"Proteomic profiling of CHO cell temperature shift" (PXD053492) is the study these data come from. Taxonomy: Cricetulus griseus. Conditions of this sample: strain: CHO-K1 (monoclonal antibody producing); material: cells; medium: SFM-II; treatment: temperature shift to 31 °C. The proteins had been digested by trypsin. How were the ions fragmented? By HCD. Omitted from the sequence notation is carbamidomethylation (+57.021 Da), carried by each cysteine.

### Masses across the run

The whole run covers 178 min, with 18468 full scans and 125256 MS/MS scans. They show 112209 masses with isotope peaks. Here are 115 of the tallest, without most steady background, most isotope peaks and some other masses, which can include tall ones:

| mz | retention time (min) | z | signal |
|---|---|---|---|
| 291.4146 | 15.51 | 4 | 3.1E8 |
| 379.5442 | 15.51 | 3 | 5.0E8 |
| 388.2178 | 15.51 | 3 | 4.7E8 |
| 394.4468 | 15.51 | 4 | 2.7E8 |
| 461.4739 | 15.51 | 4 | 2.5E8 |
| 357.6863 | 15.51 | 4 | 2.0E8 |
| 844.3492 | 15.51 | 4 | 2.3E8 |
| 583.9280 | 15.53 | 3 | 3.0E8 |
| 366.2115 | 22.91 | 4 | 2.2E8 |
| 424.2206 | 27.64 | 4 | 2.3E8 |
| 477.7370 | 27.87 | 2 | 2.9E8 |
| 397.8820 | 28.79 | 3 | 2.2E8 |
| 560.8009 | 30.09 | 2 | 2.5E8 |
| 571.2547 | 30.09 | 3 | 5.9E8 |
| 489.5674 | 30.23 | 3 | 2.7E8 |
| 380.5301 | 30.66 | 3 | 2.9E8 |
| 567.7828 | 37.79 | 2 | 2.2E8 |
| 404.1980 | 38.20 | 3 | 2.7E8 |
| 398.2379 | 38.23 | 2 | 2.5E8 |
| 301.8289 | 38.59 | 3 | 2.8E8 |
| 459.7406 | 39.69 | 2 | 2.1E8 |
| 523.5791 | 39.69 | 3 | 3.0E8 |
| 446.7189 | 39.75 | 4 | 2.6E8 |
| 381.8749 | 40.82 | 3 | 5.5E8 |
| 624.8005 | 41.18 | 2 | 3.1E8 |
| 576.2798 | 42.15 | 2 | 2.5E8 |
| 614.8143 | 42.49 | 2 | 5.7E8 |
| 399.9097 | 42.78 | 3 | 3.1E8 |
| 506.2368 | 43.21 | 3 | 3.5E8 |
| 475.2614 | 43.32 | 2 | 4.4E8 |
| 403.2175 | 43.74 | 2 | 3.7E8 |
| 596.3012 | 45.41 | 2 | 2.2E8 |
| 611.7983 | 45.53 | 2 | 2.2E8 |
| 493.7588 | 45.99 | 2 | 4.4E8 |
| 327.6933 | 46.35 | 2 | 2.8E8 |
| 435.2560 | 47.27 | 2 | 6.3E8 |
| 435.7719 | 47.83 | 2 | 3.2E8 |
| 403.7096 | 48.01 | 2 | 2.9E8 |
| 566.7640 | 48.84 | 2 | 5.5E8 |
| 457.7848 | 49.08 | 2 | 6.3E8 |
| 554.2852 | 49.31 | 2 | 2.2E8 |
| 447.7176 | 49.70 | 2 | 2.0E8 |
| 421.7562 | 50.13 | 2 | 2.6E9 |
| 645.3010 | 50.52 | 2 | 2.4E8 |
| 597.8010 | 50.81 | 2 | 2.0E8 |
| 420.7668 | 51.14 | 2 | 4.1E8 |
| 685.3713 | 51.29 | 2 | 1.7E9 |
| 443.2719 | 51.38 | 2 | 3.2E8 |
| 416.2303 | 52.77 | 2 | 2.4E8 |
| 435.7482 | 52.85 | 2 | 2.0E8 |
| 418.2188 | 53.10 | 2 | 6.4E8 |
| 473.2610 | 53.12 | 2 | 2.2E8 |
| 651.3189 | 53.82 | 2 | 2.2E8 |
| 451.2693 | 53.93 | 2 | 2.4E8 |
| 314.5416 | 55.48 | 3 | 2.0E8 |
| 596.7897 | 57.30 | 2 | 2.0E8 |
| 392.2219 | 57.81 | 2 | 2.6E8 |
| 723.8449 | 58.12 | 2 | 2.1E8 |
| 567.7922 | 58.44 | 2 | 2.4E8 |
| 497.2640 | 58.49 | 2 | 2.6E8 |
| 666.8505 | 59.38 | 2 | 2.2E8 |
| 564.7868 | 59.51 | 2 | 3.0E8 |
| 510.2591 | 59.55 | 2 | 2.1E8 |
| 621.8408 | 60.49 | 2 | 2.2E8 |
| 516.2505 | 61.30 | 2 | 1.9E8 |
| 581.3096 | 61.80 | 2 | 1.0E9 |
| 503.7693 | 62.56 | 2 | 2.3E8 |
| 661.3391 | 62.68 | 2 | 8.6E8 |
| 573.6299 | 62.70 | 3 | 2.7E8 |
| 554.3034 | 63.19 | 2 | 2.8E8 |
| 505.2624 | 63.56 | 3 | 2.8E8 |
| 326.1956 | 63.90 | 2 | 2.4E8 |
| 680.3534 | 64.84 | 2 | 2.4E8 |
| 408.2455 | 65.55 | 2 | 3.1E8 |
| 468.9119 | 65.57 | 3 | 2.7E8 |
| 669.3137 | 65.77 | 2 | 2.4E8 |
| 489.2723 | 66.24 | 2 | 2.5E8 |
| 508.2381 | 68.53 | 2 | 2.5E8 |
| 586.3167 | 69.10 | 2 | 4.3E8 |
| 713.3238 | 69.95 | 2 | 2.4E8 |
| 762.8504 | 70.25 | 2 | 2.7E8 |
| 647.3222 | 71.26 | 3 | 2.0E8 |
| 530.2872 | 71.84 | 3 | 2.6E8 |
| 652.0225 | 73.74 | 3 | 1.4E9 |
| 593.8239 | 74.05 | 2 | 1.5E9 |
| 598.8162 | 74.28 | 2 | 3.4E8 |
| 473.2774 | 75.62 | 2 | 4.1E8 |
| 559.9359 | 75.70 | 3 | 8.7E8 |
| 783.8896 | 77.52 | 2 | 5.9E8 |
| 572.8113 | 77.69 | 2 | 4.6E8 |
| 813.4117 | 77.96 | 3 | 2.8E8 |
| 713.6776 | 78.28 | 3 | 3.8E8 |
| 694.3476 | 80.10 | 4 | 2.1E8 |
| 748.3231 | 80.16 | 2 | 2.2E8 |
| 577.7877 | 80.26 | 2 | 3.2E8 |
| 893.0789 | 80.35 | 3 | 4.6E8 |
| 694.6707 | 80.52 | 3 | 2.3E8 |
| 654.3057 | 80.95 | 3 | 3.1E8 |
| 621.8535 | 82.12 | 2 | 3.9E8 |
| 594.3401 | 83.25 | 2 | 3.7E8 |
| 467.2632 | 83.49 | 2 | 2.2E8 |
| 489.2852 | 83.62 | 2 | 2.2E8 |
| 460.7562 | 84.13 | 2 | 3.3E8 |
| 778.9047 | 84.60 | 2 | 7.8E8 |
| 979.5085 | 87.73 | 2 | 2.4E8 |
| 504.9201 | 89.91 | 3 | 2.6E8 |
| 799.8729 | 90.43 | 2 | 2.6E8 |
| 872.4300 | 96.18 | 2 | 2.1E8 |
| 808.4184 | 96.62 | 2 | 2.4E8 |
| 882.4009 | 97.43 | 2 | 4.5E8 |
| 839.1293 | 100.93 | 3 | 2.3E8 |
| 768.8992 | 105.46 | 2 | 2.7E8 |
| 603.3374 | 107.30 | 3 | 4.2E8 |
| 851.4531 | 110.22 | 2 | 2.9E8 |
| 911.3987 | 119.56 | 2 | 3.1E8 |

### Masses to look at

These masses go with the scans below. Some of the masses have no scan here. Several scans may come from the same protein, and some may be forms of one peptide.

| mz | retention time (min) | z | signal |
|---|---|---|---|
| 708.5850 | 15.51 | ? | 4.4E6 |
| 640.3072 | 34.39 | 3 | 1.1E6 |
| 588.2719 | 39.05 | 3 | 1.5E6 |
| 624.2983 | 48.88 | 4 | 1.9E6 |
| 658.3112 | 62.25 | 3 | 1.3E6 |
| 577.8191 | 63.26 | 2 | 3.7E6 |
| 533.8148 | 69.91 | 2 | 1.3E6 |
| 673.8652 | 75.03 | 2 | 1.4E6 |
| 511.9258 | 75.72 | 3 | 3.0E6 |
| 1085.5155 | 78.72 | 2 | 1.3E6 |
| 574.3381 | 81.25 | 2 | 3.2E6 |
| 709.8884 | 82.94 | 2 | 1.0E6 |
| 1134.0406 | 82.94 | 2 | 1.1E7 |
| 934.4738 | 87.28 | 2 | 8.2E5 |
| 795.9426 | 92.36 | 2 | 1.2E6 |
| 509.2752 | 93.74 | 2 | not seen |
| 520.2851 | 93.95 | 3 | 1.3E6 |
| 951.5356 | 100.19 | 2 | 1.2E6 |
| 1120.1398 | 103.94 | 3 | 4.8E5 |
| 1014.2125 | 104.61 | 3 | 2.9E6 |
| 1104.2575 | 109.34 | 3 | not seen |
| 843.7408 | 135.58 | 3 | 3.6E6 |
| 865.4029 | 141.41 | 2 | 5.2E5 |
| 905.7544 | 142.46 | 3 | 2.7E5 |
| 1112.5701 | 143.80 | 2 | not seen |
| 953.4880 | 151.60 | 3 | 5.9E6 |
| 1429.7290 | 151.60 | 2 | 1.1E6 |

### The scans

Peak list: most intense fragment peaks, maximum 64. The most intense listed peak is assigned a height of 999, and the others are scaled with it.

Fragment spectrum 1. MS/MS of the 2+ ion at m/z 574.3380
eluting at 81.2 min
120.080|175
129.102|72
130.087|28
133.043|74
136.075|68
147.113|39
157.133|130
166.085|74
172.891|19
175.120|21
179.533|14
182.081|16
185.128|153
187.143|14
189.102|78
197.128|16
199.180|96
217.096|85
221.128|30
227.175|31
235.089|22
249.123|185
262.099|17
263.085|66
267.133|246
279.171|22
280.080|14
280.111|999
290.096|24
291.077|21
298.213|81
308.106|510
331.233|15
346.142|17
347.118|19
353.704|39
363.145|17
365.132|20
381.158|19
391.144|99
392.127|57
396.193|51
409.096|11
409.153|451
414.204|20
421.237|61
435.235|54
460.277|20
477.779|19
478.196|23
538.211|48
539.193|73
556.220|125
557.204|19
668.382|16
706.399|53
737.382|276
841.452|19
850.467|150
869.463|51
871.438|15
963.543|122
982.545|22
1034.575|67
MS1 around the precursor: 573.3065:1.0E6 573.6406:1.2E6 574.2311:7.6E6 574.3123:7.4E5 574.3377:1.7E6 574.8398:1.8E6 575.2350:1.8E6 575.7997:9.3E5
Peak labels: 147.11: y1+; 331.23: y3+; 460.28: y4+; 737.38: y6+; 850.47: y7+; 963.54: y8+; 1034.58: y9+; 185.13: b2+; 298.21: b3+; 129.10: y1-H2O+; 130.09: y1-NH3+; 157.13: a2+; 478.20: YNEA internal; 136.08: imm. Y
Possible peptides:
1. LALIYNEALK: 0.99
Source protein: Protein S100-A4 (H671_1g1493, A0A061IQJ9)

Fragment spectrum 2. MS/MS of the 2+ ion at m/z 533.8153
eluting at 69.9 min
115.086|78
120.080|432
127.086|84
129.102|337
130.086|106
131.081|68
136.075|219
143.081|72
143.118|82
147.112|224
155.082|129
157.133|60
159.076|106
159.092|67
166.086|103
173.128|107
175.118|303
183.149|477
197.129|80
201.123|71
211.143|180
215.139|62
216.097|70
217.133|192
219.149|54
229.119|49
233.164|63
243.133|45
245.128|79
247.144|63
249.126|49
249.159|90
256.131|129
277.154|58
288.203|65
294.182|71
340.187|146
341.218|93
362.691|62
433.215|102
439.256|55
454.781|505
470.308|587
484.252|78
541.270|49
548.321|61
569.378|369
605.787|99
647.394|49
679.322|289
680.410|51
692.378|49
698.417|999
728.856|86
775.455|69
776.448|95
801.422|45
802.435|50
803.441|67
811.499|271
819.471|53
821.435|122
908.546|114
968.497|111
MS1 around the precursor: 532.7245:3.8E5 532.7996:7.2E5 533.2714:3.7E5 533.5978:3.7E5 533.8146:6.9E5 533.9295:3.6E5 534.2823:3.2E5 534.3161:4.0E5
Peak labels: 175.12: y1+; 470.31: y4+; 569.38: y5+; 698.42: y6+; 811.50: y7+; 908.55: y8+; 454.78: y8++; 159.08: b2+; 256.13: b3+; 680.41: y6-H2O+; 131.08: a2+; 340.19: PIE internal; 439.26: PIEV internal
Possible peptides:
1. TGPIEVPVVR: 0.99
Source protein: Cysteine-rich protein 2 (Crip2, A0A9J7JS12)

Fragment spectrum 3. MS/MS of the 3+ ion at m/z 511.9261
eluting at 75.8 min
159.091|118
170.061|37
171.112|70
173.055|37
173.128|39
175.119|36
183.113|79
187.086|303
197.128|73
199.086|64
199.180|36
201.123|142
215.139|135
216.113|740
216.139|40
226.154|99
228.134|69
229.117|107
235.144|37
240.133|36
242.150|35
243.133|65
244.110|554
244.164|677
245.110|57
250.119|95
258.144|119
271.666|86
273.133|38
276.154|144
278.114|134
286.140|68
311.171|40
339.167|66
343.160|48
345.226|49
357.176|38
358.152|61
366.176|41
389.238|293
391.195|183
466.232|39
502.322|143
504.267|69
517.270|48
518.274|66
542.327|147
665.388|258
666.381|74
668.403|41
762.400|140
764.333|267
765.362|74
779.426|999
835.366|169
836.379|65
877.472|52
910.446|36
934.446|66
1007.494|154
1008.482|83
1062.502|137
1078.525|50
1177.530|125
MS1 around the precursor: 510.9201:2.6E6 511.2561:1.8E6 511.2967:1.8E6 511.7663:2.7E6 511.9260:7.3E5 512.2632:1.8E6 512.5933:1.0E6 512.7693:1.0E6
Peak labels: 244.16: y2+; 910.45: y7+; 1007.49: y8+; 1078.53: y9+; 229.12: b2+; 286.14: b3+; 357.18: b4+; 1062.50: b10+; 226.15: y2-H2O+; 339.17: b4-H2O+; 201.12: a2+; 258.14: a3+; 228.13: GAV internal; 242.15: AVA internal; 343.16: DGAV internal; 764.33: PDHWLD internal; 159.09: imm. W
Possible peptides:
1. IDGAVAPDHWLDPK: 0.99
Source protein: DNA ligase (Lig1, A0A8C2LMD6)

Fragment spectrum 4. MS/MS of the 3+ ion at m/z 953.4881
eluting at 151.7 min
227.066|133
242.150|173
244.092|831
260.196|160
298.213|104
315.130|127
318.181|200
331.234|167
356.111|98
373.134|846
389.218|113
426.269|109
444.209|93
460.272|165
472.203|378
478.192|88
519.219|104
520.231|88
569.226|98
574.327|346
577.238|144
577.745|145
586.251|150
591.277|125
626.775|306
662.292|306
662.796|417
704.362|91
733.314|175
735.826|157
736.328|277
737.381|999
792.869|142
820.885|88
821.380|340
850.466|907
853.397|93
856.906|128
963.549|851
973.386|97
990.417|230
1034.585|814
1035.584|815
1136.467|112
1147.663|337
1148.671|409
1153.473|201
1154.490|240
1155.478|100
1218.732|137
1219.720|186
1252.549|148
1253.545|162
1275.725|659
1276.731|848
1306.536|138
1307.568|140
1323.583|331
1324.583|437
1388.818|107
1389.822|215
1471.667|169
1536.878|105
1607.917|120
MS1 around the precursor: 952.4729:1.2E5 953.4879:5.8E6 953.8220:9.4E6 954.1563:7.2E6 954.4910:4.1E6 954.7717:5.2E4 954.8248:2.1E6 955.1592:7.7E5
Compared with scan 1, this peptide measures about 1710.78 Da heavier. Recurring here: scan 1's y3+, y4+, y6+, y7+, y8+ and y9+.
Peak labels: 260.20: y2+; 331.23: y3+; 460.27: y4+; 574.33: y5+; 737.38: y6+; 850.47: y7+; 963.55: y8+; 1034.59: y9+; 1147.66: y10+; 1275.73: y12+; 1388.82: y13+; 244.09: b2+; 373.13: b3+; 472.20: b4+; 586.25: b5+; 733.31: b6+; 990.42: b8+; 1153.47: b9+; 1252.55: b10+; 1323.58: b11+; 227.07: b2-NH3+; 356.11: b3-NH3+; 569.23: b5-NH3+; 973.39: b8-NH3+; 1136.47: b9-NH3+; 444.21: a4+; 242.15: LGA internal; 298.21: LAL internal; 315.13: NEA internal; 318.18: VAF internal; 389.22: AFLG internal; 478.19: YNEA internal; 519.22: NFQE internal; 1035.58: y9+ M+1; 1148.67: y10+ M+1; 1253.55: b10+ M+1; 1276.73: y12+ M+1; 1324.58: b11+ M+1
Possible peptides:
1. DQEVNFQEYVAFLGALALIYNEALK: 0.99
Source protein: Protein S100-A4 (H671_1g1493, A0A061IQJ9)

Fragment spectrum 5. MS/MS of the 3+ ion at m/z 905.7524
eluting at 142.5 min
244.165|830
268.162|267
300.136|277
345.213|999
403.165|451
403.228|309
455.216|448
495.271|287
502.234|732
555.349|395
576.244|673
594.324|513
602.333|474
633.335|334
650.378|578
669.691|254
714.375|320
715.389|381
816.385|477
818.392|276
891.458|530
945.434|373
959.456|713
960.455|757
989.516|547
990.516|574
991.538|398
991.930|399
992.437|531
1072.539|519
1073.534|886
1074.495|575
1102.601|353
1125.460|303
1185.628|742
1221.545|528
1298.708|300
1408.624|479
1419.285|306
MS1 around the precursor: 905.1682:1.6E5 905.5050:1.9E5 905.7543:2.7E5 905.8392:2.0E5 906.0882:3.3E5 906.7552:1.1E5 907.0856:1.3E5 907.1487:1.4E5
Peak labels: 244.17: y2+; 816.39: y6+; 945.43: y7+; 1221.55: y9+; 991.93: y15++; 633.34: b6+; 403.17: b4-H2O+; 502.23: b5-H2O+; 714.38: b7-H2O+; 300.14: PMA internal; 576.24: PMAFE internal; 992.44: y15++ M+1
Possible peptides:
1. STMTVLVPMAFEWFEEWQEEPK as its M+1 isotope: 0.90
Source protein: All-trans-retinol 13,14-reductase (I79_012883, G3HPZ7)

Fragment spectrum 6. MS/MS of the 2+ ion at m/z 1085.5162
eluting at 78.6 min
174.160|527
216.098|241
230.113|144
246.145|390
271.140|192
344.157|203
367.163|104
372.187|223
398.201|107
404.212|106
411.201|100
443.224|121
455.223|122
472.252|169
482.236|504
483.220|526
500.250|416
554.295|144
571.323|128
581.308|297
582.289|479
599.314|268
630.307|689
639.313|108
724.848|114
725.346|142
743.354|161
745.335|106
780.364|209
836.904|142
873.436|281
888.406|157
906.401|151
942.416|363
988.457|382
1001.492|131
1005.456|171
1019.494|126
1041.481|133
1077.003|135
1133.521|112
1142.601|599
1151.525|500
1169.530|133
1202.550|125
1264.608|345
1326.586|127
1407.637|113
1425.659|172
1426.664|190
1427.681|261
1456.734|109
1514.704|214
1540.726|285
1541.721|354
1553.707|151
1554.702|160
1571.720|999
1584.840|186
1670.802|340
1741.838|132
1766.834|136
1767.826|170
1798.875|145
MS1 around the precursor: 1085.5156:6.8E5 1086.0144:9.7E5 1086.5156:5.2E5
Peak labels: 246.15: y2+; 404.21: y4+; 630.31: y6+; 745.34: y7+; 873.44: y8+; 988.46: y9+; 1151.53: y10+; 1264.61: y11+; 1427.68: y12+; 1514.70: y13+; 1571.72: y14+; 1670.80: y15+; 1741.84: y16+; 1798.88: y17+; 271.14: b3+; 372.19: b4+; 500.25: b6+; 599.31: b7+; 743.35: b9+; 1540.73: b15+; 1766.83: b17+; 1133.52: y10-H2O+; 1553.71: y14-H2O+; 1554.70: y14-NH3+; 411.20: b5-H2O+; 482.24: b6-H2O+; 483.22: b6-NH3+; 581.31: b7-H2O+; 582.29: b7-NH3+; 639.31: b8-NH3+; 725.35: b9-H2O+; 888.41: b10-H2O+; 1001.49: b11-H2O+; 472.25: a6+; 571.32: a7+; 1077.00: precursor-NH3++; 216.10: NT internal; 230.11: TGA internal; 344.16: NTGA internal; 1541.72: b15+ M+1; 1767.83: b17+ M+1
Possible peptides:
1. GVNTGAVGSYIYDKDPEGTVQ: 0.99
Source protein: Cysteine-rich protein 2 (Crip2, A0A9J7JS12)

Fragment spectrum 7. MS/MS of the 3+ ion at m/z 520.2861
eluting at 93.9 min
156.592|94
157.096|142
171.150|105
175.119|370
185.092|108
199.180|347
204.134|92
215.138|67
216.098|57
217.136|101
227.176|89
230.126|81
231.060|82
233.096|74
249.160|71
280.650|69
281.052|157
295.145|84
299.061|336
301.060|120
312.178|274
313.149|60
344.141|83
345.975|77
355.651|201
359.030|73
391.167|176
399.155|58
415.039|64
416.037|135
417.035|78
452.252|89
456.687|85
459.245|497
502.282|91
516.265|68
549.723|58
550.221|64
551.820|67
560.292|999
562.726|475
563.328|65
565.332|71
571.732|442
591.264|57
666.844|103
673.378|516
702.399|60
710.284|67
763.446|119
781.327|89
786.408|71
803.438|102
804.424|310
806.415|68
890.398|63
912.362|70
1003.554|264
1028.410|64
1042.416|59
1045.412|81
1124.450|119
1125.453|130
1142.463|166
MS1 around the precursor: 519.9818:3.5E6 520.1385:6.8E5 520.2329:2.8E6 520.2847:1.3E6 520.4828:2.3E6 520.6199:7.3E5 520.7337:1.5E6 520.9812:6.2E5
Peak labels: 175.12: y1+; 459.25: y3+; 230.13: y3++; 560.29: y4+; 280.65: y4++; 673.38: y5+
Possible peptides:
1. WLEKSKNITHFR: 0.90
Source protein: Cholesterol side-chain cleavage enzyme, mitochondrial (I79_008963, G3HEH9)

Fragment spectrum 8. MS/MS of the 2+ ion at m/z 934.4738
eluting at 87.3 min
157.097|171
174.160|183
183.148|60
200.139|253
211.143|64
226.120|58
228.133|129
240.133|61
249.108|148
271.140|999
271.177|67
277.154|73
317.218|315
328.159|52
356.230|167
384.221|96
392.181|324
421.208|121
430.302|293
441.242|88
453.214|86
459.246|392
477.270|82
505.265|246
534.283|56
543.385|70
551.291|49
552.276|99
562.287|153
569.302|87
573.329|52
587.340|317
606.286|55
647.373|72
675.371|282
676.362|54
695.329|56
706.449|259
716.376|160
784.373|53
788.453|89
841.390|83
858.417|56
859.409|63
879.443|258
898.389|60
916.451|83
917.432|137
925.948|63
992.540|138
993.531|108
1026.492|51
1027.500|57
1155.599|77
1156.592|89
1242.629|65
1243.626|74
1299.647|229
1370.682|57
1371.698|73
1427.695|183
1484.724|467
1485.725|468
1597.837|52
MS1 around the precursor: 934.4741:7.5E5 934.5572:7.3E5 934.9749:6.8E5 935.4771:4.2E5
Peak labels: 249.11: y2+; 459.25: y4+; 587.34: y5+; 716.38: y6+; 879.44: y7+; 992.54: y8+; 1155.60: y9+; 1242.63: y10+; 1299.65: y11+; 1370.68: y12+; 1427.70: y13+; 1484.72: y14+; 157.10: b2+; 271.14: b3+; 384.22: b4+; 441.24: b5+; 569.30: b7+; 551.29: b7-H2O+; 552.28: b7-NH3+; 858.42: b10-H2O+; 356.23: a4+; 925.95: precursor-NH3++; 183.15: PL-CO internal; 200.14: NI-CO internal; 211.14: PL internal; 228.13: NI internal; 277.15: YI internal; 421.21: YEK internal; 1156.59: y9+ M+1; 1243.63: y10+ M+1; 1485.73: y14+ M+1
Possible peptides:
1. GVNIGGAGSYIYEKPLTE: 0.99
Source protein: Cysteine-rich protein 2 (Crip2, A0A9J7JS12)

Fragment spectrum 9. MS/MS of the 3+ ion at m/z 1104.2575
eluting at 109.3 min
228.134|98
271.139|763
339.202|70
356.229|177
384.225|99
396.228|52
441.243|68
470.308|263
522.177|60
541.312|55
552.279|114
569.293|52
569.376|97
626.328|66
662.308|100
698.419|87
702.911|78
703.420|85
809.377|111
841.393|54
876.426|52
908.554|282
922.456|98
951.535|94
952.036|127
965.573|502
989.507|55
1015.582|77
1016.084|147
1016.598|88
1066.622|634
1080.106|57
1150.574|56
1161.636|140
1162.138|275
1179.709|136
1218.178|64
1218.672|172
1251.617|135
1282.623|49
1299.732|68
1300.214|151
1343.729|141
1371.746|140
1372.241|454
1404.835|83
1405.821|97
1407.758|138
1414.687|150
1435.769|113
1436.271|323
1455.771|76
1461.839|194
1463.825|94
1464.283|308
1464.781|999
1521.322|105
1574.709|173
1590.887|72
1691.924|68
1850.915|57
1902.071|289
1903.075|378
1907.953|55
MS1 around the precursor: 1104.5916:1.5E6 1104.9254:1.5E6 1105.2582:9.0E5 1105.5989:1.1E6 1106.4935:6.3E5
Compared with scan 8, the neutral mass is about 1442.82 Da heavier. The peaks in common include scan 8's b3+, b4+ and b5+. Shifted by that mass: that scan's y2+ to 1691.92 (y16+ here), y4+ to 1902.07 (y18+ here).
Peak labels: 470.31: y4+; 569.38: y5+; 698.42: y6+; 908.55: y8+; 965.57: y9+; 1066.62: y10+; 1179.71: y11+; 1404.84: y13+; 702.91: y13++; 1461.84: y14+; 1590.89: y15+; 1691.92: y16+; 1902.07: y18+; 951.54: y18++; 1015.58: y19++; 1080.11: y20++; 1161.64: y21++; 1218.18: y22++; 1371.75: y25++; 1435.77: y27++; 1464.28: y28++; 271.14: b3+; 384.23: b4+; 441.24: b5+; 626.33: b8+; 876.43: b10+; 989.51: b11+; 356.23: y3-NH3+; 1455.77: y28-NH3++; 552.28: b7-NH3+; 228.13: NI internal; 339.20: PQI internal; 952.04: y18++ M+1; 1016.08: y19++ M+1; 1162.14: y21++ M+1; 1218.67: y22++ M+1; 1436.27: y27++ M+1; 1464.78: y28++ M+1; 1903.08: y18+ M+1
Possible peptides:
1. GVNIGGAGSYIYEKPLTEGPQITGPIEVPVVR: 0.99
Source protein: Cysteine-rich protein 2 (Crip2, A0A9J7JS12)

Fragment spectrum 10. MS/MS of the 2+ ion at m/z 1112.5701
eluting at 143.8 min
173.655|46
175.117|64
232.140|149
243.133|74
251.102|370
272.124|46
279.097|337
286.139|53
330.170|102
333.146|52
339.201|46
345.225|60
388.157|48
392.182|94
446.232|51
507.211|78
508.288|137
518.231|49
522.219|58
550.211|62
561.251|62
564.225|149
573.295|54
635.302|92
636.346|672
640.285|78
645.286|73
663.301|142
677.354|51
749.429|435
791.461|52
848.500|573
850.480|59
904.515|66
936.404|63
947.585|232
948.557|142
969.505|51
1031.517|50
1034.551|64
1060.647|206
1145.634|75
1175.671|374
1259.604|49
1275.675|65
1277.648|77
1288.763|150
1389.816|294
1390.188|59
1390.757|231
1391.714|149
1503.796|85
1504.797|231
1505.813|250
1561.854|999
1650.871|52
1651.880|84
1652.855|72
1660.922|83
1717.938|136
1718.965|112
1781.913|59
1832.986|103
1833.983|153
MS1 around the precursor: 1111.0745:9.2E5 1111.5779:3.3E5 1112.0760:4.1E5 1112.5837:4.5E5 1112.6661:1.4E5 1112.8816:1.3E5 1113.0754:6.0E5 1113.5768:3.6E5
Peak labels: 175.12: y1+; 232.14: y2+; 345.23: y3+; 508.29: y4+; 636.35: y6+; 749.43: y7+; 848.50: y8+; 947.59: y9+; 1060.65: y10+; 1175.67: y11+; 1288.76: y12+; 1389.82: y13+; 1561.85: y15+; 1660.92: y16+; 1717.94: y17+; 1832.99: y18+; 279.10: b2+; 392.18: b3+; 507.21: b4+; 564.23: b5+; 663.30: b6+; 936.40: b9+; 850.48: y17-H2O++; 645.29: b6-H2O+; 251.10: a2+; 635.30: a6+; 272.12: DGV internal; 286.14: LDG internal; 1833.98: y18+ M+1
Possible peptides:
1. DYLDGVGDTLDLVVIGAYLGR: 0.99
Source protein: DNA ligase (Lig1, A0A8C2LMD6)

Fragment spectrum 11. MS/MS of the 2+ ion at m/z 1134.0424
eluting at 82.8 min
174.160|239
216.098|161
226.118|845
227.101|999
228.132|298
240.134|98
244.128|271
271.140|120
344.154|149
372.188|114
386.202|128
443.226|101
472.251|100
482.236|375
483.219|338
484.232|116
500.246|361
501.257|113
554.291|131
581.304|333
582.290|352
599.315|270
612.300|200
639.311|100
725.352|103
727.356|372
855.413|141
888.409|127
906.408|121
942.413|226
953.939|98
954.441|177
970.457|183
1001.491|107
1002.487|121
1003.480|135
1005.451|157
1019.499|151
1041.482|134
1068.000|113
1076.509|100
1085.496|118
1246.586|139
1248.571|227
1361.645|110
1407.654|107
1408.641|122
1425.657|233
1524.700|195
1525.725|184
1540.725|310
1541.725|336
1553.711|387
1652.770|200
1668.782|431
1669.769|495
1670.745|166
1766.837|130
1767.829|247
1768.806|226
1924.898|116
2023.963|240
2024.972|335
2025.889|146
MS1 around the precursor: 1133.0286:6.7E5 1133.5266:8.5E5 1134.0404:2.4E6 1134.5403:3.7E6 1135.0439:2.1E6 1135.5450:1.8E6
Against scan 6, the neutral mass is about 97.05 Da heavier. Recurring here: that scan's b3+, b4+, b6+, b7+, b15+ and b17+. Shifted by that mass: that scan's y4+ to 501.26 (y5+ here), y6+ to 727.36 (y7+ here), y9+ to 1085.50 (y10+ here), y10+ to 1248.57 (y11+ here), y11+ to 1361.65 (y12+ here).
Peak labels: 244.13: y2+; 501.26: y5+; 727.36: y7+; 1085.50: y10+; 1248.57: y11+; 1361.65: y12+; 1524.70: y13+; 1668.78: y15+; 1767.83: y16+; 271.14: b3+; 372.19: b4+; 500.25: b6+; 599.32: b7+; 1019.50: b11+; 1540.73: b15+; 1766.84: b17+; 1924.90: b19+; 2023.96: b20+; 1076.51: b21++; 226.12: y2-H2O+; 227.10: y2-NH3+; 484.23: y5-NH3+; 612.30: y6-H2O+; 482.24: b6-H2O+; 483.22: b6-NH3+; 581.30: b7-H2O+; 582.29: b7-NH3+; 639.31: b8-NH3+; 725.35: b9-H2O+; 888.41: b10-H2O+; 1001.49: b11-H2O+; 1002.49: b11-NH3+; 953.94: b19-H2O++; 954.44: b19-NH3++; 1003.48: b20-H2O++; 1068.00: b21-NH3++; 472.25: a6+; 216.10: NT internal; 228.13: VQ internal; 344.15: NTGA internal; 386.20: GTVQ internal; 1541.73: b15+ M+1; 2024.97: b20+ M+1
Possible peptides:
1. GVNTGAVGSYIYDKDPEGTVQP: 0.99
Source protein: Cysteine-rich protein 2 (Crip2, A0A9J7JS12)

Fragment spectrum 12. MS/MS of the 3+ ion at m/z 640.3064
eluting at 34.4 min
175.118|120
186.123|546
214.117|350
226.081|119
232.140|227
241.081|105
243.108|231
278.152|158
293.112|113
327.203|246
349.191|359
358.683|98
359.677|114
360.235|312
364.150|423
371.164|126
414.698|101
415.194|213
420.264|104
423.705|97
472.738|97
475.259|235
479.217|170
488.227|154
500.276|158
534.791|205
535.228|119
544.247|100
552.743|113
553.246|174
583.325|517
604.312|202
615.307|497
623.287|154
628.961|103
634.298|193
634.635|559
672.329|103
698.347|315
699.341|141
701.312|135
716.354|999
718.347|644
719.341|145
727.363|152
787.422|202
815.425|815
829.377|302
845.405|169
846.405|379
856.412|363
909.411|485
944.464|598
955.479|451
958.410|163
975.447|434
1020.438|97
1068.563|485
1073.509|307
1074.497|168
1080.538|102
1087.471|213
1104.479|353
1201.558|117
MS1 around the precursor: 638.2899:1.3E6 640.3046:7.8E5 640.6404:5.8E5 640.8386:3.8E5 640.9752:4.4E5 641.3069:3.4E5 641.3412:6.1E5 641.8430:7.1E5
Peak labels: 175.12: y1+; 232.14: y2+; 360.24: y3+; 475.26: y4+; 718.35: y6+; 359.68: y6++; 846.41: y7+; 423.71: y7++; 975.45: y8+; 488.23: y8++; 1104.48: y9+; 552.74: y9++; 186.12: b3++; 500.28: b4+; 615.31: b5+; 716.35: b6+; 358.68: b6++; 815.43: b7+; 944.46: b8+; 472.74: b8++; 1073.51: b9+; 1201.56: b10+; 701.31: y6-NH3+; 829.38: y7-NH3+; 414.70: y7-H2O++; 415.19: y7-NH3++; 958.41: y8-NH3+; 479.22: y8-H2O++; 1087.47: y9-NH3+; 698.35: b6-H2O+; 634.30: precursor-H2O+++; 634.64: precursor-NH3+++; 243.11: QN internal
Possible peptides:
1. RTIEDTVEEQNEDKGR: 0.99
Source protein: DNA ligase (Lig1, A0A8C2LMD6)

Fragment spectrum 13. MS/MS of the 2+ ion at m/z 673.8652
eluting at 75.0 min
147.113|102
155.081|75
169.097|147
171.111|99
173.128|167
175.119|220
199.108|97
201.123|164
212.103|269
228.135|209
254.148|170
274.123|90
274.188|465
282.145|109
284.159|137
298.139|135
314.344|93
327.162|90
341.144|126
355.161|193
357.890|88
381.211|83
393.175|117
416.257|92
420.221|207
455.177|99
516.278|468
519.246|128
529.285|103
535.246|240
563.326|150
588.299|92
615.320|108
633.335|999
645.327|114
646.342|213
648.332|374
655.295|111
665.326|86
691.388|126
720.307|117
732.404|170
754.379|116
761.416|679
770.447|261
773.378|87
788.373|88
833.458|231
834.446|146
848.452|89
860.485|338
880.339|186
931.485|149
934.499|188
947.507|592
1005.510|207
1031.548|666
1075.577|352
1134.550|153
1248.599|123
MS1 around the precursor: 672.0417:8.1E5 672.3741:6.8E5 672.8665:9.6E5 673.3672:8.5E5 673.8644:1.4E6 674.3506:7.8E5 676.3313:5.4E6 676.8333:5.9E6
Peak labels: 175.12: y1+; 420.22: y4+; 535.25: y5+; 648.33: y6+; 761.42: y7+; 381.21: y7++; 860.49: y8+; 1075.58: y10+; 529.29: y10-H2O++; 155.08: b2-H2O+; 254.15: b3-H2O+
Possible peptides:
1. ATVQSVLLDSTGR: 0.99
Source protein: All-trans-retinol 13,14-reductase (I79_012883, G3HPZ7)

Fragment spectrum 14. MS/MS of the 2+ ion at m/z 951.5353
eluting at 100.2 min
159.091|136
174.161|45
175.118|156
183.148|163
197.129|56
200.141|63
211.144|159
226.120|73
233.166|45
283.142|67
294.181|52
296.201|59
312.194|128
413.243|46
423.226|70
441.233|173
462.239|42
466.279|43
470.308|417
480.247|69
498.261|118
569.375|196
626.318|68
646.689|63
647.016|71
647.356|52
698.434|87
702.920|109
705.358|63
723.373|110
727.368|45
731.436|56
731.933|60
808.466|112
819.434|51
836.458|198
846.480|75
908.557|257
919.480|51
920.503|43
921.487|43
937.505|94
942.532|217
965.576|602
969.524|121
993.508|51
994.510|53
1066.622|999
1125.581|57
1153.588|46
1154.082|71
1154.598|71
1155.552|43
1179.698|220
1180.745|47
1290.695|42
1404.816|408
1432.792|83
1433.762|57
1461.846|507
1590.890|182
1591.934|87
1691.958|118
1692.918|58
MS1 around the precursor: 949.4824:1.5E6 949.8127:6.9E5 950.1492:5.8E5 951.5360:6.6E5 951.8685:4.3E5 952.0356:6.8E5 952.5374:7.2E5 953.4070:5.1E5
Compared with scan 2, this peptide measures about 835.44 Da heavier. Shared peaks include scan 2's y1+, y4+, y5+ and y8+. Shifted by that mass: that scan's b2+ to 994.51 (b10+ here).
Peak labels: 175.12: y1+; 470.31: y4+; 569.38: y5+; 908.56: y8+; 965.58: y9+; 1066.62: y10+; 1179.70: y11+; 1404.82: y13+; 702.92: y13++; 1461.85: y14+; 731.44: y14++; 1590.89: y15+; 1691.96: y16+; 846.48: y16++; 211.14: b2+; 312.19: b3+; 441.23: b4+; 498.26: b5+; 723.37: b7+; 836.46: b8+; 937.51: b9+; 994.51: b10+; 1432.79: b14+; 294.18: b3-H2O+; 423.23: b4-H2O+; 480.25: b5-H2O+; 705.36: b7-H2O+; 819.43: b8-NH3+; 919.48: b9-H2O+; 183.15: a2+; 413.24: a4+; 942.53: precursor-H2O++; 197.13: VP internal; 226.12: PQ internal; 283.14: GPQ internal; 731.93: y14++ M+1
Possible peptides:
1. PLTEGPQITGPIEVPVVR: 0.99
Source protein: Cysteine-rich protein 2 (Crip2, A0A9J7JS12)

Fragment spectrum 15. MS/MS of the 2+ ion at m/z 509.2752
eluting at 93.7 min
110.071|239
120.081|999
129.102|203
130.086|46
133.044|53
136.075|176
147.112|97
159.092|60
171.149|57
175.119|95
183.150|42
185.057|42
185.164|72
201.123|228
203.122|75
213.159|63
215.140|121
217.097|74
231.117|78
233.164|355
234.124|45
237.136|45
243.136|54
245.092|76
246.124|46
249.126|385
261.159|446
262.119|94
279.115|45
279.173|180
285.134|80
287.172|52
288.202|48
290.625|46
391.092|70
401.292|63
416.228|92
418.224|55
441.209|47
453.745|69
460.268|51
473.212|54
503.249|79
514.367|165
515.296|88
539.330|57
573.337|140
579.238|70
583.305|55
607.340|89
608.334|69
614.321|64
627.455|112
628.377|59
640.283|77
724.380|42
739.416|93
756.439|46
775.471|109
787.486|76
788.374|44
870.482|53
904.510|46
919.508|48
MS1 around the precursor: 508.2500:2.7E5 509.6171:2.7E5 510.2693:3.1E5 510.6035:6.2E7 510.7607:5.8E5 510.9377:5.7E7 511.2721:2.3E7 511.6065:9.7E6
Peak labels: 175.12: y1+; 288.20: y2+; 401.29: y3+; 514.37: y4+; 627.46: y5+; 787.49: y6+; 391.09: b3+; 133.04: imm. C(cam)
Possible peptides:
1. DDCLLLLR: 0.90
Source protein: Kinetochore-associated protein 1 isoform X4 (LOC100766053, A0A9J7FYE9)

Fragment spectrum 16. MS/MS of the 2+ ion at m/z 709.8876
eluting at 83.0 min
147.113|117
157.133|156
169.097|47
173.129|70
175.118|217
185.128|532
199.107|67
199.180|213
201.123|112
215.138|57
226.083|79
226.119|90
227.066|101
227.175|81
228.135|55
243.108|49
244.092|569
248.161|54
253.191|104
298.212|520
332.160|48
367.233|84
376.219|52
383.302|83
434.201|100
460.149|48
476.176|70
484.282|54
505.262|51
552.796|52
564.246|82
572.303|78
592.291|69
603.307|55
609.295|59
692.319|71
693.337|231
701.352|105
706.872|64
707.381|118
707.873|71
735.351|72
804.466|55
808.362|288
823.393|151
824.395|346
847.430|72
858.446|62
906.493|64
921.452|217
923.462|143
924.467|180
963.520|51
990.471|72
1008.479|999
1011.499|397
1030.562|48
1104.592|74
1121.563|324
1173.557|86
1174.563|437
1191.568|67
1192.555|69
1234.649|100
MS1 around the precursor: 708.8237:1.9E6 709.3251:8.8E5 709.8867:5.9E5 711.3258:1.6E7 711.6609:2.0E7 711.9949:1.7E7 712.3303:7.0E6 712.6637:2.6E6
Peak labels: 147.11: y1+; 248.16: y2+; 376.22: y3+; 505.26: y4+; 592.29: y5+; 693.34: y6+; 808.36: y7+; 921.45: y8+; 1008.48: y9+; 1121.56: y10+; 1234.65: y11+; 185.13: b2+; 298.21: b3+; 990.47: y9-H2O+; 157.13: a2+; 173.13: IS-CO internal; 199.18: LI-CO internal; 201.12: IS internal; 227.18: LI internal
Possible peptides:
1. LALISLDTSEQTK: 0.99
Source protein: Kinetochore-associated protein 1 isoform X4 (LOC100766053, A0A9J7FYE9)

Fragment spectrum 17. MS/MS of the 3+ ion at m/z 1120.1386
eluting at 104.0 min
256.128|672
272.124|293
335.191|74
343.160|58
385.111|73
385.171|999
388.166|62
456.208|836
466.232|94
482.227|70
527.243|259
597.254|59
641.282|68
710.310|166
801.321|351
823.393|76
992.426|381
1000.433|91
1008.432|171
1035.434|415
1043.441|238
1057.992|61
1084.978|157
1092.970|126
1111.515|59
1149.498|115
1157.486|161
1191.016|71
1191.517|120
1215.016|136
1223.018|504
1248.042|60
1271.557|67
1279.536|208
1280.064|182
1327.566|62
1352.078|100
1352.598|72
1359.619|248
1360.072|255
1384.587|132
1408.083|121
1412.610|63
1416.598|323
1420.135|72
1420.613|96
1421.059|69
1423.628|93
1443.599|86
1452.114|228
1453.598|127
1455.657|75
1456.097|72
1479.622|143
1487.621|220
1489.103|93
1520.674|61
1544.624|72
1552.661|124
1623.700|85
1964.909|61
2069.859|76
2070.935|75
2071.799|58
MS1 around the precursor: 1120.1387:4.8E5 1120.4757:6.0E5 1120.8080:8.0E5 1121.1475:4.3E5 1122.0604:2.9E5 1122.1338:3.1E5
Peak labels: 335.19: y3+; 466.23: y4+; 710.31: y6+; 992.43: y9+; 1423.63: y13+; 1552.66: y14+; 1623.70: y15+; 2069.86: y19+; 1035.43: y19++; 1084.98: y20++; 1149.50: y21++; 1223.02: y22++; 1279.54: y23++; 1416.60: y25++; 1452.11: y26++; 1487.62: y27++; 256.13: b3+; 385.17: b4+; 456.21: b5+; 527.24: b6+; 641.28: b7+; 801.32: b8+; 1191.02: y22-CH4SO++; 1384.59: y25-CH4SO++; 1408.08: y25-NH3++; 1443.60: y26-NH3++; 1043.44: b10-H2O+; 1271.56: b12-H2O+; 272.12: AAE internal; 343.16: AAEA internal; 388.17: NCI internal; 1191.52: y22-CH4SO++ M+1
Possible peptides:
1. [+42.0106]-AAAEAANCIM[+15.9949]EVSCAQAESSEKPNAEDMTSK: 0.98
Source protein: type I protein arginine methyltransferase (Prmt1, G3IHC7)

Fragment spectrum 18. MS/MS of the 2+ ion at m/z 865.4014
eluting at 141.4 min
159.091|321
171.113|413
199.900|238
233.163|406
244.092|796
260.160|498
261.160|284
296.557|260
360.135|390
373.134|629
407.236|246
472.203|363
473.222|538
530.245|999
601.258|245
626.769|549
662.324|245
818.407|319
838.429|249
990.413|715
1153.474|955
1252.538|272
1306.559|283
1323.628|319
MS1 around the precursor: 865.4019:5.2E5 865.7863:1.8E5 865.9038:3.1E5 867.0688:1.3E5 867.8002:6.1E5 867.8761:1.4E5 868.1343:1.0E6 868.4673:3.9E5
Relative to scan 4, the neutral mass is about 1128.65 Da lighter. Recurring here: that scan's b2+, b3+, b4+, b8+, b9+ and b10+. Moved by the same mass: scan 4's y13+ to 260.16 (y3+ here).
Peak labels: 260.16: y3+; 244.09: b2+; 373.13: b3+; 472.20: b4+; 990.41: b8+; 1153.47: b9+; 1252.54: b10+; 1306.56: b11-NH3+; 171.11: VA internal; 233.16: FL-CO internal; 261.16: FL internal
Possible peptides:
1. DQEVNFQEYVAFLGA: 0.99
Source protein: Protein S100-A4 (H671_1g1493, A0A061IQJ9)

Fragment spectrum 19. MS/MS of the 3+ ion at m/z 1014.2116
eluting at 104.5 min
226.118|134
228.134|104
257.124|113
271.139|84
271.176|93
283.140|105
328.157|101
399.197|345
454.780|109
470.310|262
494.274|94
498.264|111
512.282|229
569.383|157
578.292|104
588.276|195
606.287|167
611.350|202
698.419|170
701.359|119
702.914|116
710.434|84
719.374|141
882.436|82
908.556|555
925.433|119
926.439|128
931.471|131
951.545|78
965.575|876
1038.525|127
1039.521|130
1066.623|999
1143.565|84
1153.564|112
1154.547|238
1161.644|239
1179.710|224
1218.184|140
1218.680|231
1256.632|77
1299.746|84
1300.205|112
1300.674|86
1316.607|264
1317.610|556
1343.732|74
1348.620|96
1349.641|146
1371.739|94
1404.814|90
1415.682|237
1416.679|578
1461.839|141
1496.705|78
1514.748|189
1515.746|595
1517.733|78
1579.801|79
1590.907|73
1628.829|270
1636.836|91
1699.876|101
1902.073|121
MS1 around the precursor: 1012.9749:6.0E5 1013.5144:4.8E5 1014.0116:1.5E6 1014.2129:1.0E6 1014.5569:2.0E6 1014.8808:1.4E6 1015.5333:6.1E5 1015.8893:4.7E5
Against scan 9, the neutral mass is about 270.14 Da lighter. Recurring here: scan 9's y13++, y14+, y15+, y18+, y18++, y21++, y22++ and y25++. Shifted by that mass: scan 9's b10+ to 606.29 (b7+ here), b11+ to 719.37 (b8+ here).
Peak labels: 470.31: y4+; 569.38: y5+; 698.42: y6+; 908.56: y8+; 454.78: y8++; 965.58: y9+; 1066.62: y10+; 1179.71: y11+; 1404.81: y13+; 702.91: y13++; 1461.84: y14+; 1590.91: y15+; 1902.07: y18+; 951.55: y18++; 1161.64: y21++; 1218.18: y22++; 1371.74: y25++; 228.13: b3+; 606.29: b7+; 719.37: b8+; 882.44: b9+; 1579.80: b15+; 1636.84: b16+; 931.47: b18++; 1038.53: b20++; 588.28: b7-H2O+; 701.36: b8-H2O+; 578.29: a7+; 226.12: PQ internal; 283.14: GPQ internal; 1218.68: y22++ M+1
Possible peptides:
1. IGGAGSYIYEKPLTEGPQITGPIEVPVVR: 0.99
Source protein: Cysteine-rich protein 2 (Crip2, A0A9J7JS12)

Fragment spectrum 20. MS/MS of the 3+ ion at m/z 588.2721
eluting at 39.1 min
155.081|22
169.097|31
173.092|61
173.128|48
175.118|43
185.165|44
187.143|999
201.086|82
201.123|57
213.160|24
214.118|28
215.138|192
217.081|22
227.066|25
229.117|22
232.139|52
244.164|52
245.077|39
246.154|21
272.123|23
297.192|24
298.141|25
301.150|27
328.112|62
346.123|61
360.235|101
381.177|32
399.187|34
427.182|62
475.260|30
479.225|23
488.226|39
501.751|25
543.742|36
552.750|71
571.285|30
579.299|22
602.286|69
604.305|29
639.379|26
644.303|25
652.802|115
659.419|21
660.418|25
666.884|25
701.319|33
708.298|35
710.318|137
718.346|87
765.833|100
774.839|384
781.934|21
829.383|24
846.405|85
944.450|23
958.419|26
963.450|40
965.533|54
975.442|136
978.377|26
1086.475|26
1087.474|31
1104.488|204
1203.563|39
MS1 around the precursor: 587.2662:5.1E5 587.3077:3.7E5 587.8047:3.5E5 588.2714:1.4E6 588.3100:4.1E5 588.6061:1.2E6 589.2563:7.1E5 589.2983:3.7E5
Against scan 12, the neutral mass is about 156.10 Da lighter. Shared peaks include that scan's y3+, y4+, y6+, y7+, y8+, y8++, y9+ and y9++.
Peak labels: 175.12: y1+; 232.14: y2+; 360.24: y3+; 475.26: y4+; 604.31: y5+; 718.35: y6+; 846.41: y7+; 975.44: y8+; 488.23: y8++; 1104.49: y9+; 552.75: y9++; 1203.56: y10+; 602.29: y10++; 652.80: y11++; 710.32: y12++; 774.84: y13++; 215.14: b2+; 701.32: y6-NH3+; 829.38: y7-NH3+; 958.42: y8-NH3+; 479.23: y8-H2O++; 1086.48: y9-H2O+; 1087.47: y9-NH3+; 543.74: y9-H2O++; 765.83: y13-H2O++; 187.14: a2+; 173.13: TV-CO internal; 201.12: TV internal; 217.08: DT internal; 227.07: ED-H2O internal; 229.12: VE internal; 245.08: ED internal; 301.15: DKG internal; 328.11: EDT-H2O internal; 346.12: EDT internal
Possible peptides:
1. TIEDTVEEQNEDKGR: 0.99
Source protein: DNA ligase (Lig1, A0A8C2LMD6)

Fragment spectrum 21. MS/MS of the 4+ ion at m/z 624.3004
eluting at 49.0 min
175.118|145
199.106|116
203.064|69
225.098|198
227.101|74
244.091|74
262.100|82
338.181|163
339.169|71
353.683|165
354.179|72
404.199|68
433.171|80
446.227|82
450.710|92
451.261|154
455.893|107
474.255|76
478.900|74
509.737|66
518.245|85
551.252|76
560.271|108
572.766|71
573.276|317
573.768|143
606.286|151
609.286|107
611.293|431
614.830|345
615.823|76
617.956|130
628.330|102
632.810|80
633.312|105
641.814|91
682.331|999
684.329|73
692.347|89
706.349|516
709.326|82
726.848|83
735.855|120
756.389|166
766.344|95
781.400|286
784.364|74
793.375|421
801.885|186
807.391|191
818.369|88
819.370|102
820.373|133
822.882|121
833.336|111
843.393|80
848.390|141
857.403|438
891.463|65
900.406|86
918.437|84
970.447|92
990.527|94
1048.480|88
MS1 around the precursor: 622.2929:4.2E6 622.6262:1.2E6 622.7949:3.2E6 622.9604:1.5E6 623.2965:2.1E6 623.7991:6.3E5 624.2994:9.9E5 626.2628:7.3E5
Peak labels: 175.12: y1+; 338.18: y2+; 451.26: y3+; 611.29: y4+; 682.33: y5+; 781.40: y6+; 628.33: b5+; 756.39: b6+; 641.81: b11++; 692.35: b12++; 735.86: b13++; 793.38: b14++; 857.40: b15++; 684.33: y12-NH3++; 632.81: b11-H2O++; 633.31: b11-NH3++; 726.85: b13-H2O++; 784.36: b14-H2O++; 848.39: b15-H2O++; 199.11: PE-CO internal; 203.06: SD internal; 227.10: PE internal; 244.09: DQ internal
Possible peptides:
1. VREDKQPEQATTSDQVACLYR: 0.99
Source protein: DNA ligase (Lig1, A0A8C2LMD6)

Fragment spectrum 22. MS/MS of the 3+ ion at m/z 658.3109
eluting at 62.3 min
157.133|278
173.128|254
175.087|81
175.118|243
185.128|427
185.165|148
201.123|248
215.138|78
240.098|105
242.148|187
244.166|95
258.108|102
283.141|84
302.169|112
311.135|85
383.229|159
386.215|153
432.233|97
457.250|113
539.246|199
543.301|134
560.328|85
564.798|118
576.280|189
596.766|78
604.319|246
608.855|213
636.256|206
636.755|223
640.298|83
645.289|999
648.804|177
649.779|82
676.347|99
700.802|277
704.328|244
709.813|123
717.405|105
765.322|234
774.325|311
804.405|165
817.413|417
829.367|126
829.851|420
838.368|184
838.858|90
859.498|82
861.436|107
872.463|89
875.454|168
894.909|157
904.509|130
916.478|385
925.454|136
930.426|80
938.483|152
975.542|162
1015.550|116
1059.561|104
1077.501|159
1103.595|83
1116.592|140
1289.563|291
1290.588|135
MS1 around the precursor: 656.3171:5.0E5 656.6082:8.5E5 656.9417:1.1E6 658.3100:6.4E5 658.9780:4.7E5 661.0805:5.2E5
Peak labels: 175.12: y1+; 432.23: y3+; 560.33: y4+; 804.41: y6+; 1077.50: y9+; 539.25: y9++; 596.77: y10++; 1289.56: y11+; 645.29: y11++; 709.81: y12++; 774.33: y13++; 838.37: y14++; 894.91: y15++; 930.43: y16++; 185.13: b2+; 543.30: y4-NH3+; 700.80: y12-H2O++; 765.32: y13-H2O++; 829.37: y14-H2O++; 829.85: y14-NH3++; 157.13: a2+; 240.10: QE-H2O internal; 242.15: LQ internal; 258.11: QE internal; 386.22: KAW internal
Possible peptides:
1. LALQEEPDGSEEDKAWR: 0.99
Source protein: Kinetochore-associated protein 1 isoform X4 (LOC100766053, A0A9J7FYE9)

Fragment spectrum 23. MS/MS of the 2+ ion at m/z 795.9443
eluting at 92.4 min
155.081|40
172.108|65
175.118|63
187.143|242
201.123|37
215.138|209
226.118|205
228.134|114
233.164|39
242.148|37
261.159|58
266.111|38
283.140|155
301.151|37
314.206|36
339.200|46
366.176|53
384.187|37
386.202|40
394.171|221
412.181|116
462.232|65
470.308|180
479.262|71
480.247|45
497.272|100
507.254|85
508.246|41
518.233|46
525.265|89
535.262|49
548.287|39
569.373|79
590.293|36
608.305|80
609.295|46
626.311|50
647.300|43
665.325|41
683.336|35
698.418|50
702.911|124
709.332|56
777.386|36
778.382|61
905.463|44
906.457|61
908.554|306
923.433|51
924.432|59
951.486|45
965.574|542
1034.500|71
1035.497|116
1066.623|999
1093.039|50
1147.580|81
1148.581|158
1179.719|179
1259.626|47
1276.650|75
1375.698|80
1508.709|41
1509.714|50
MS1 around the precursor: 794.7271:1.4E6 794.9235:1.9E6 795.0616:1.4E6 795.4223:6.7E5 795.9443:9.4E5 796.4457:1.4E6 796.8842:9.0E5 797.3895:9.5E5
Against scan 14, this peptide measures about 311.18 Da lighter. The peaks in common include scan 14's y1+, y4+, y5+, y8+, y9+, y10+ and y13++. Moved by the same mass: that scan's b7+ to 412.18 (b4+ here), b8+ to 525.27 (b5+ here), b9+ to 626.31 (b6+ here), b10+ to 683.34 (b7+ here).
Peak labels: 175.12: y1+; 470.31: y4+; 569.37: y5+; 698.42: y6+; 908.55: y8+; 965.57: y9+; 1066.62: y10+; 702.91: y13++; 412.18: b4+; 525.27: b5+; 626.31: b6+; 683.34: b7+; 266.11: b3-H2O+; 394.17: b4-H2O+; 507.25: b5-H2O+; 608.31: b6-H2O+; 665.33: b7-H2O+; 384.19: a4+; 497.27: a5+; 155.08: GP internal; 187.14: IT-CO internal; 215.14: IT internal; 226.12: PQ internal; 242.15: QI internal; 283.14: GPQ internal; 339.20: PQI internal
Possible peptides:
1. EGPQITGPIEVPVVR: 0.99
Source protein: Cysteine-rich protein 2 (Crip2, A0A9J7JS12)

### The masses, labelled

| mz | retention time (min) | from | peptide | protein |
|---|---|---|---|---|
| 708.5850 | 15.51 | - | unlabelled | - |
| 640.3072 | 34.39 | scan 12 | RTIEDTVEEQNEDKGR | Lig1 |
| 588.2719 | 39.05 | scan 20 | TIEDTVEEQNEDKGR | Lig1 |
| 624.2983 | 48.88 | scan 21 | VREDKQPEQATTSDQVACLYR | Lig1 |
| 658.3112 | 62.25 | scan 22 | LALQEEPDGSEEDKAWR | Kinetochore-associated protein 1 isoform X4 (A0A9J7FYE9) |
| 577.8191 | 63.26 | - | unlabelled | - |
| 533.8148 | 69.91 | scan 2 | TGPIEVPVVR | Crip2 |
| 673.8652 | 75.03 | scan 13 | ATVQSVLLDSTGR | All-trans-retinol 13,14-reductase (G3HPZ7) |
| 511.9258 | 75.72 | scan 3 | IDGAVAPDHWLDPK | Lig1 |
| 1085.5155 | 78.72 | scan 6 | GVNTGAVGSYIYDKDPEGTVQ | Crip2 |
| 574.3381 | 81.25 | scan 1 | LALIYNEALK | Protein S100-A4 (A0A061IQJ9) |
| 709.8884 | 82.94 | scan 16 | LALISLDTSEQTK | Kinetochore-associated protein 1 isoform X4 (A0A9J7FYE9) |
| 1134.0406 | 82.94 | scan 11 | GVNTGAVGSYIYDKDPEGTVQP | Crip2 |
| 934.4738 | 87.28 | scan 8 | GVNIGGAGSYIYEKPLTE | Crip2 |
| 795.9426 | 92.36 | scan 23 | EGPQITGPIEVPVVR | Crip2 |
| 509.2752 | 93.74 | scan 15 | DDCLLLLR | Kinetochore-associated protein 1 isoform X4 (A0A9J7FYE9) |
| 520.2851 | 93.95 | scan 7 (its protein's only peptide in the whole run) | WLEKSKNITHFR | Cholesterol side-chain cleavage enzyme, mitochondrial (G3HEH9) (rests on one peptide) |
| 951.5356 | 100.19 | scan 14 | PLTEGPQITGPIEVPVVR | Crip2 |
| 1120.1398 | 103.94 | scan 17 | [+42.0106]-AAAEAANCIM[+15.9949]EVSCAQAESSEKPNAEDMTSK | Prmt1 |
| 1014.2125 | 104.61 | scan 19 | IGGAGSYIYEKPLTEGPQITGPIEVPVVR | Crip2 |
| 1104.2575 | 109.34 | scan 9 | GVNIGGAGSYIYEKPLTEGPQITGPIEVPVVR | Crip2 |
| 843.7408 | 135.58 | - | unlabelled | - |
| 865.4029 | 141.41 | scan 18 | DQEVNFQEYVAFLGA | Protein S100-A4 (A0A061IQJ9) |
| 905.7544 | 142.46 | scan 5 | STMTVLVPMAFEWFEEWQEEPK as its M+1 isotope | All-trans-retinol 13,14-reductase (G3HPZ7) |
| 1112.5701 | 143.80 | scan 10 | DYLDGVGDTLDLVVIGAYLGR | Lig1 |
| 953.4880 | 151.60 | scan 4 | DQEVNFQEYVAFLGALALIYNEALK | Protein S100-A4 (A0A061IQJ9) |
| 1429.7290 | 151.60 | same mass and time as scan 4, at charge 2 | DQEVNFQEYVAFLGALALIYNEALK | Protein S100-A4 (A0A061IQJ9) |

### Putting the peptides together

- Scans 1, 4 and 18: 3 peptides of Protein S100-A4 (H671_1g1493, A0A061IQJ9). These scans cover residues 224-248 of its 248 residues.
- Scans 2, 6, 8, 9, 11, 14, 19 and 23: 8 peptides of Cysteine-rich protein 2 (Crip2, A0A9J7JS12). These scans cover residues 96-127 and 217-238 of its 238 residues.
- Scans 3, 10, 12, 20 and 21: 5 peptides of DNA ligase (Lig1, A0A8C2LMD6). These scans cover residues 146-161, 760-780, 838-851 and 890-910 of its 931 residues.
- Scans 5 and 13: 2 peptides of All-trans-retinol 13,14-reductase (I79_012883, G3HPZ7). These scans cover residues 346-358 and 486-507 of its 638 residues.
- Scans 15, 16 and 22: 3 peptides of Kinetochore-associated protein 1 isoform X4 (LOC100766053, A0A9J7FYE9). These scans cover residues 438-450, 908-915 and 935-951 of its 2229 residues.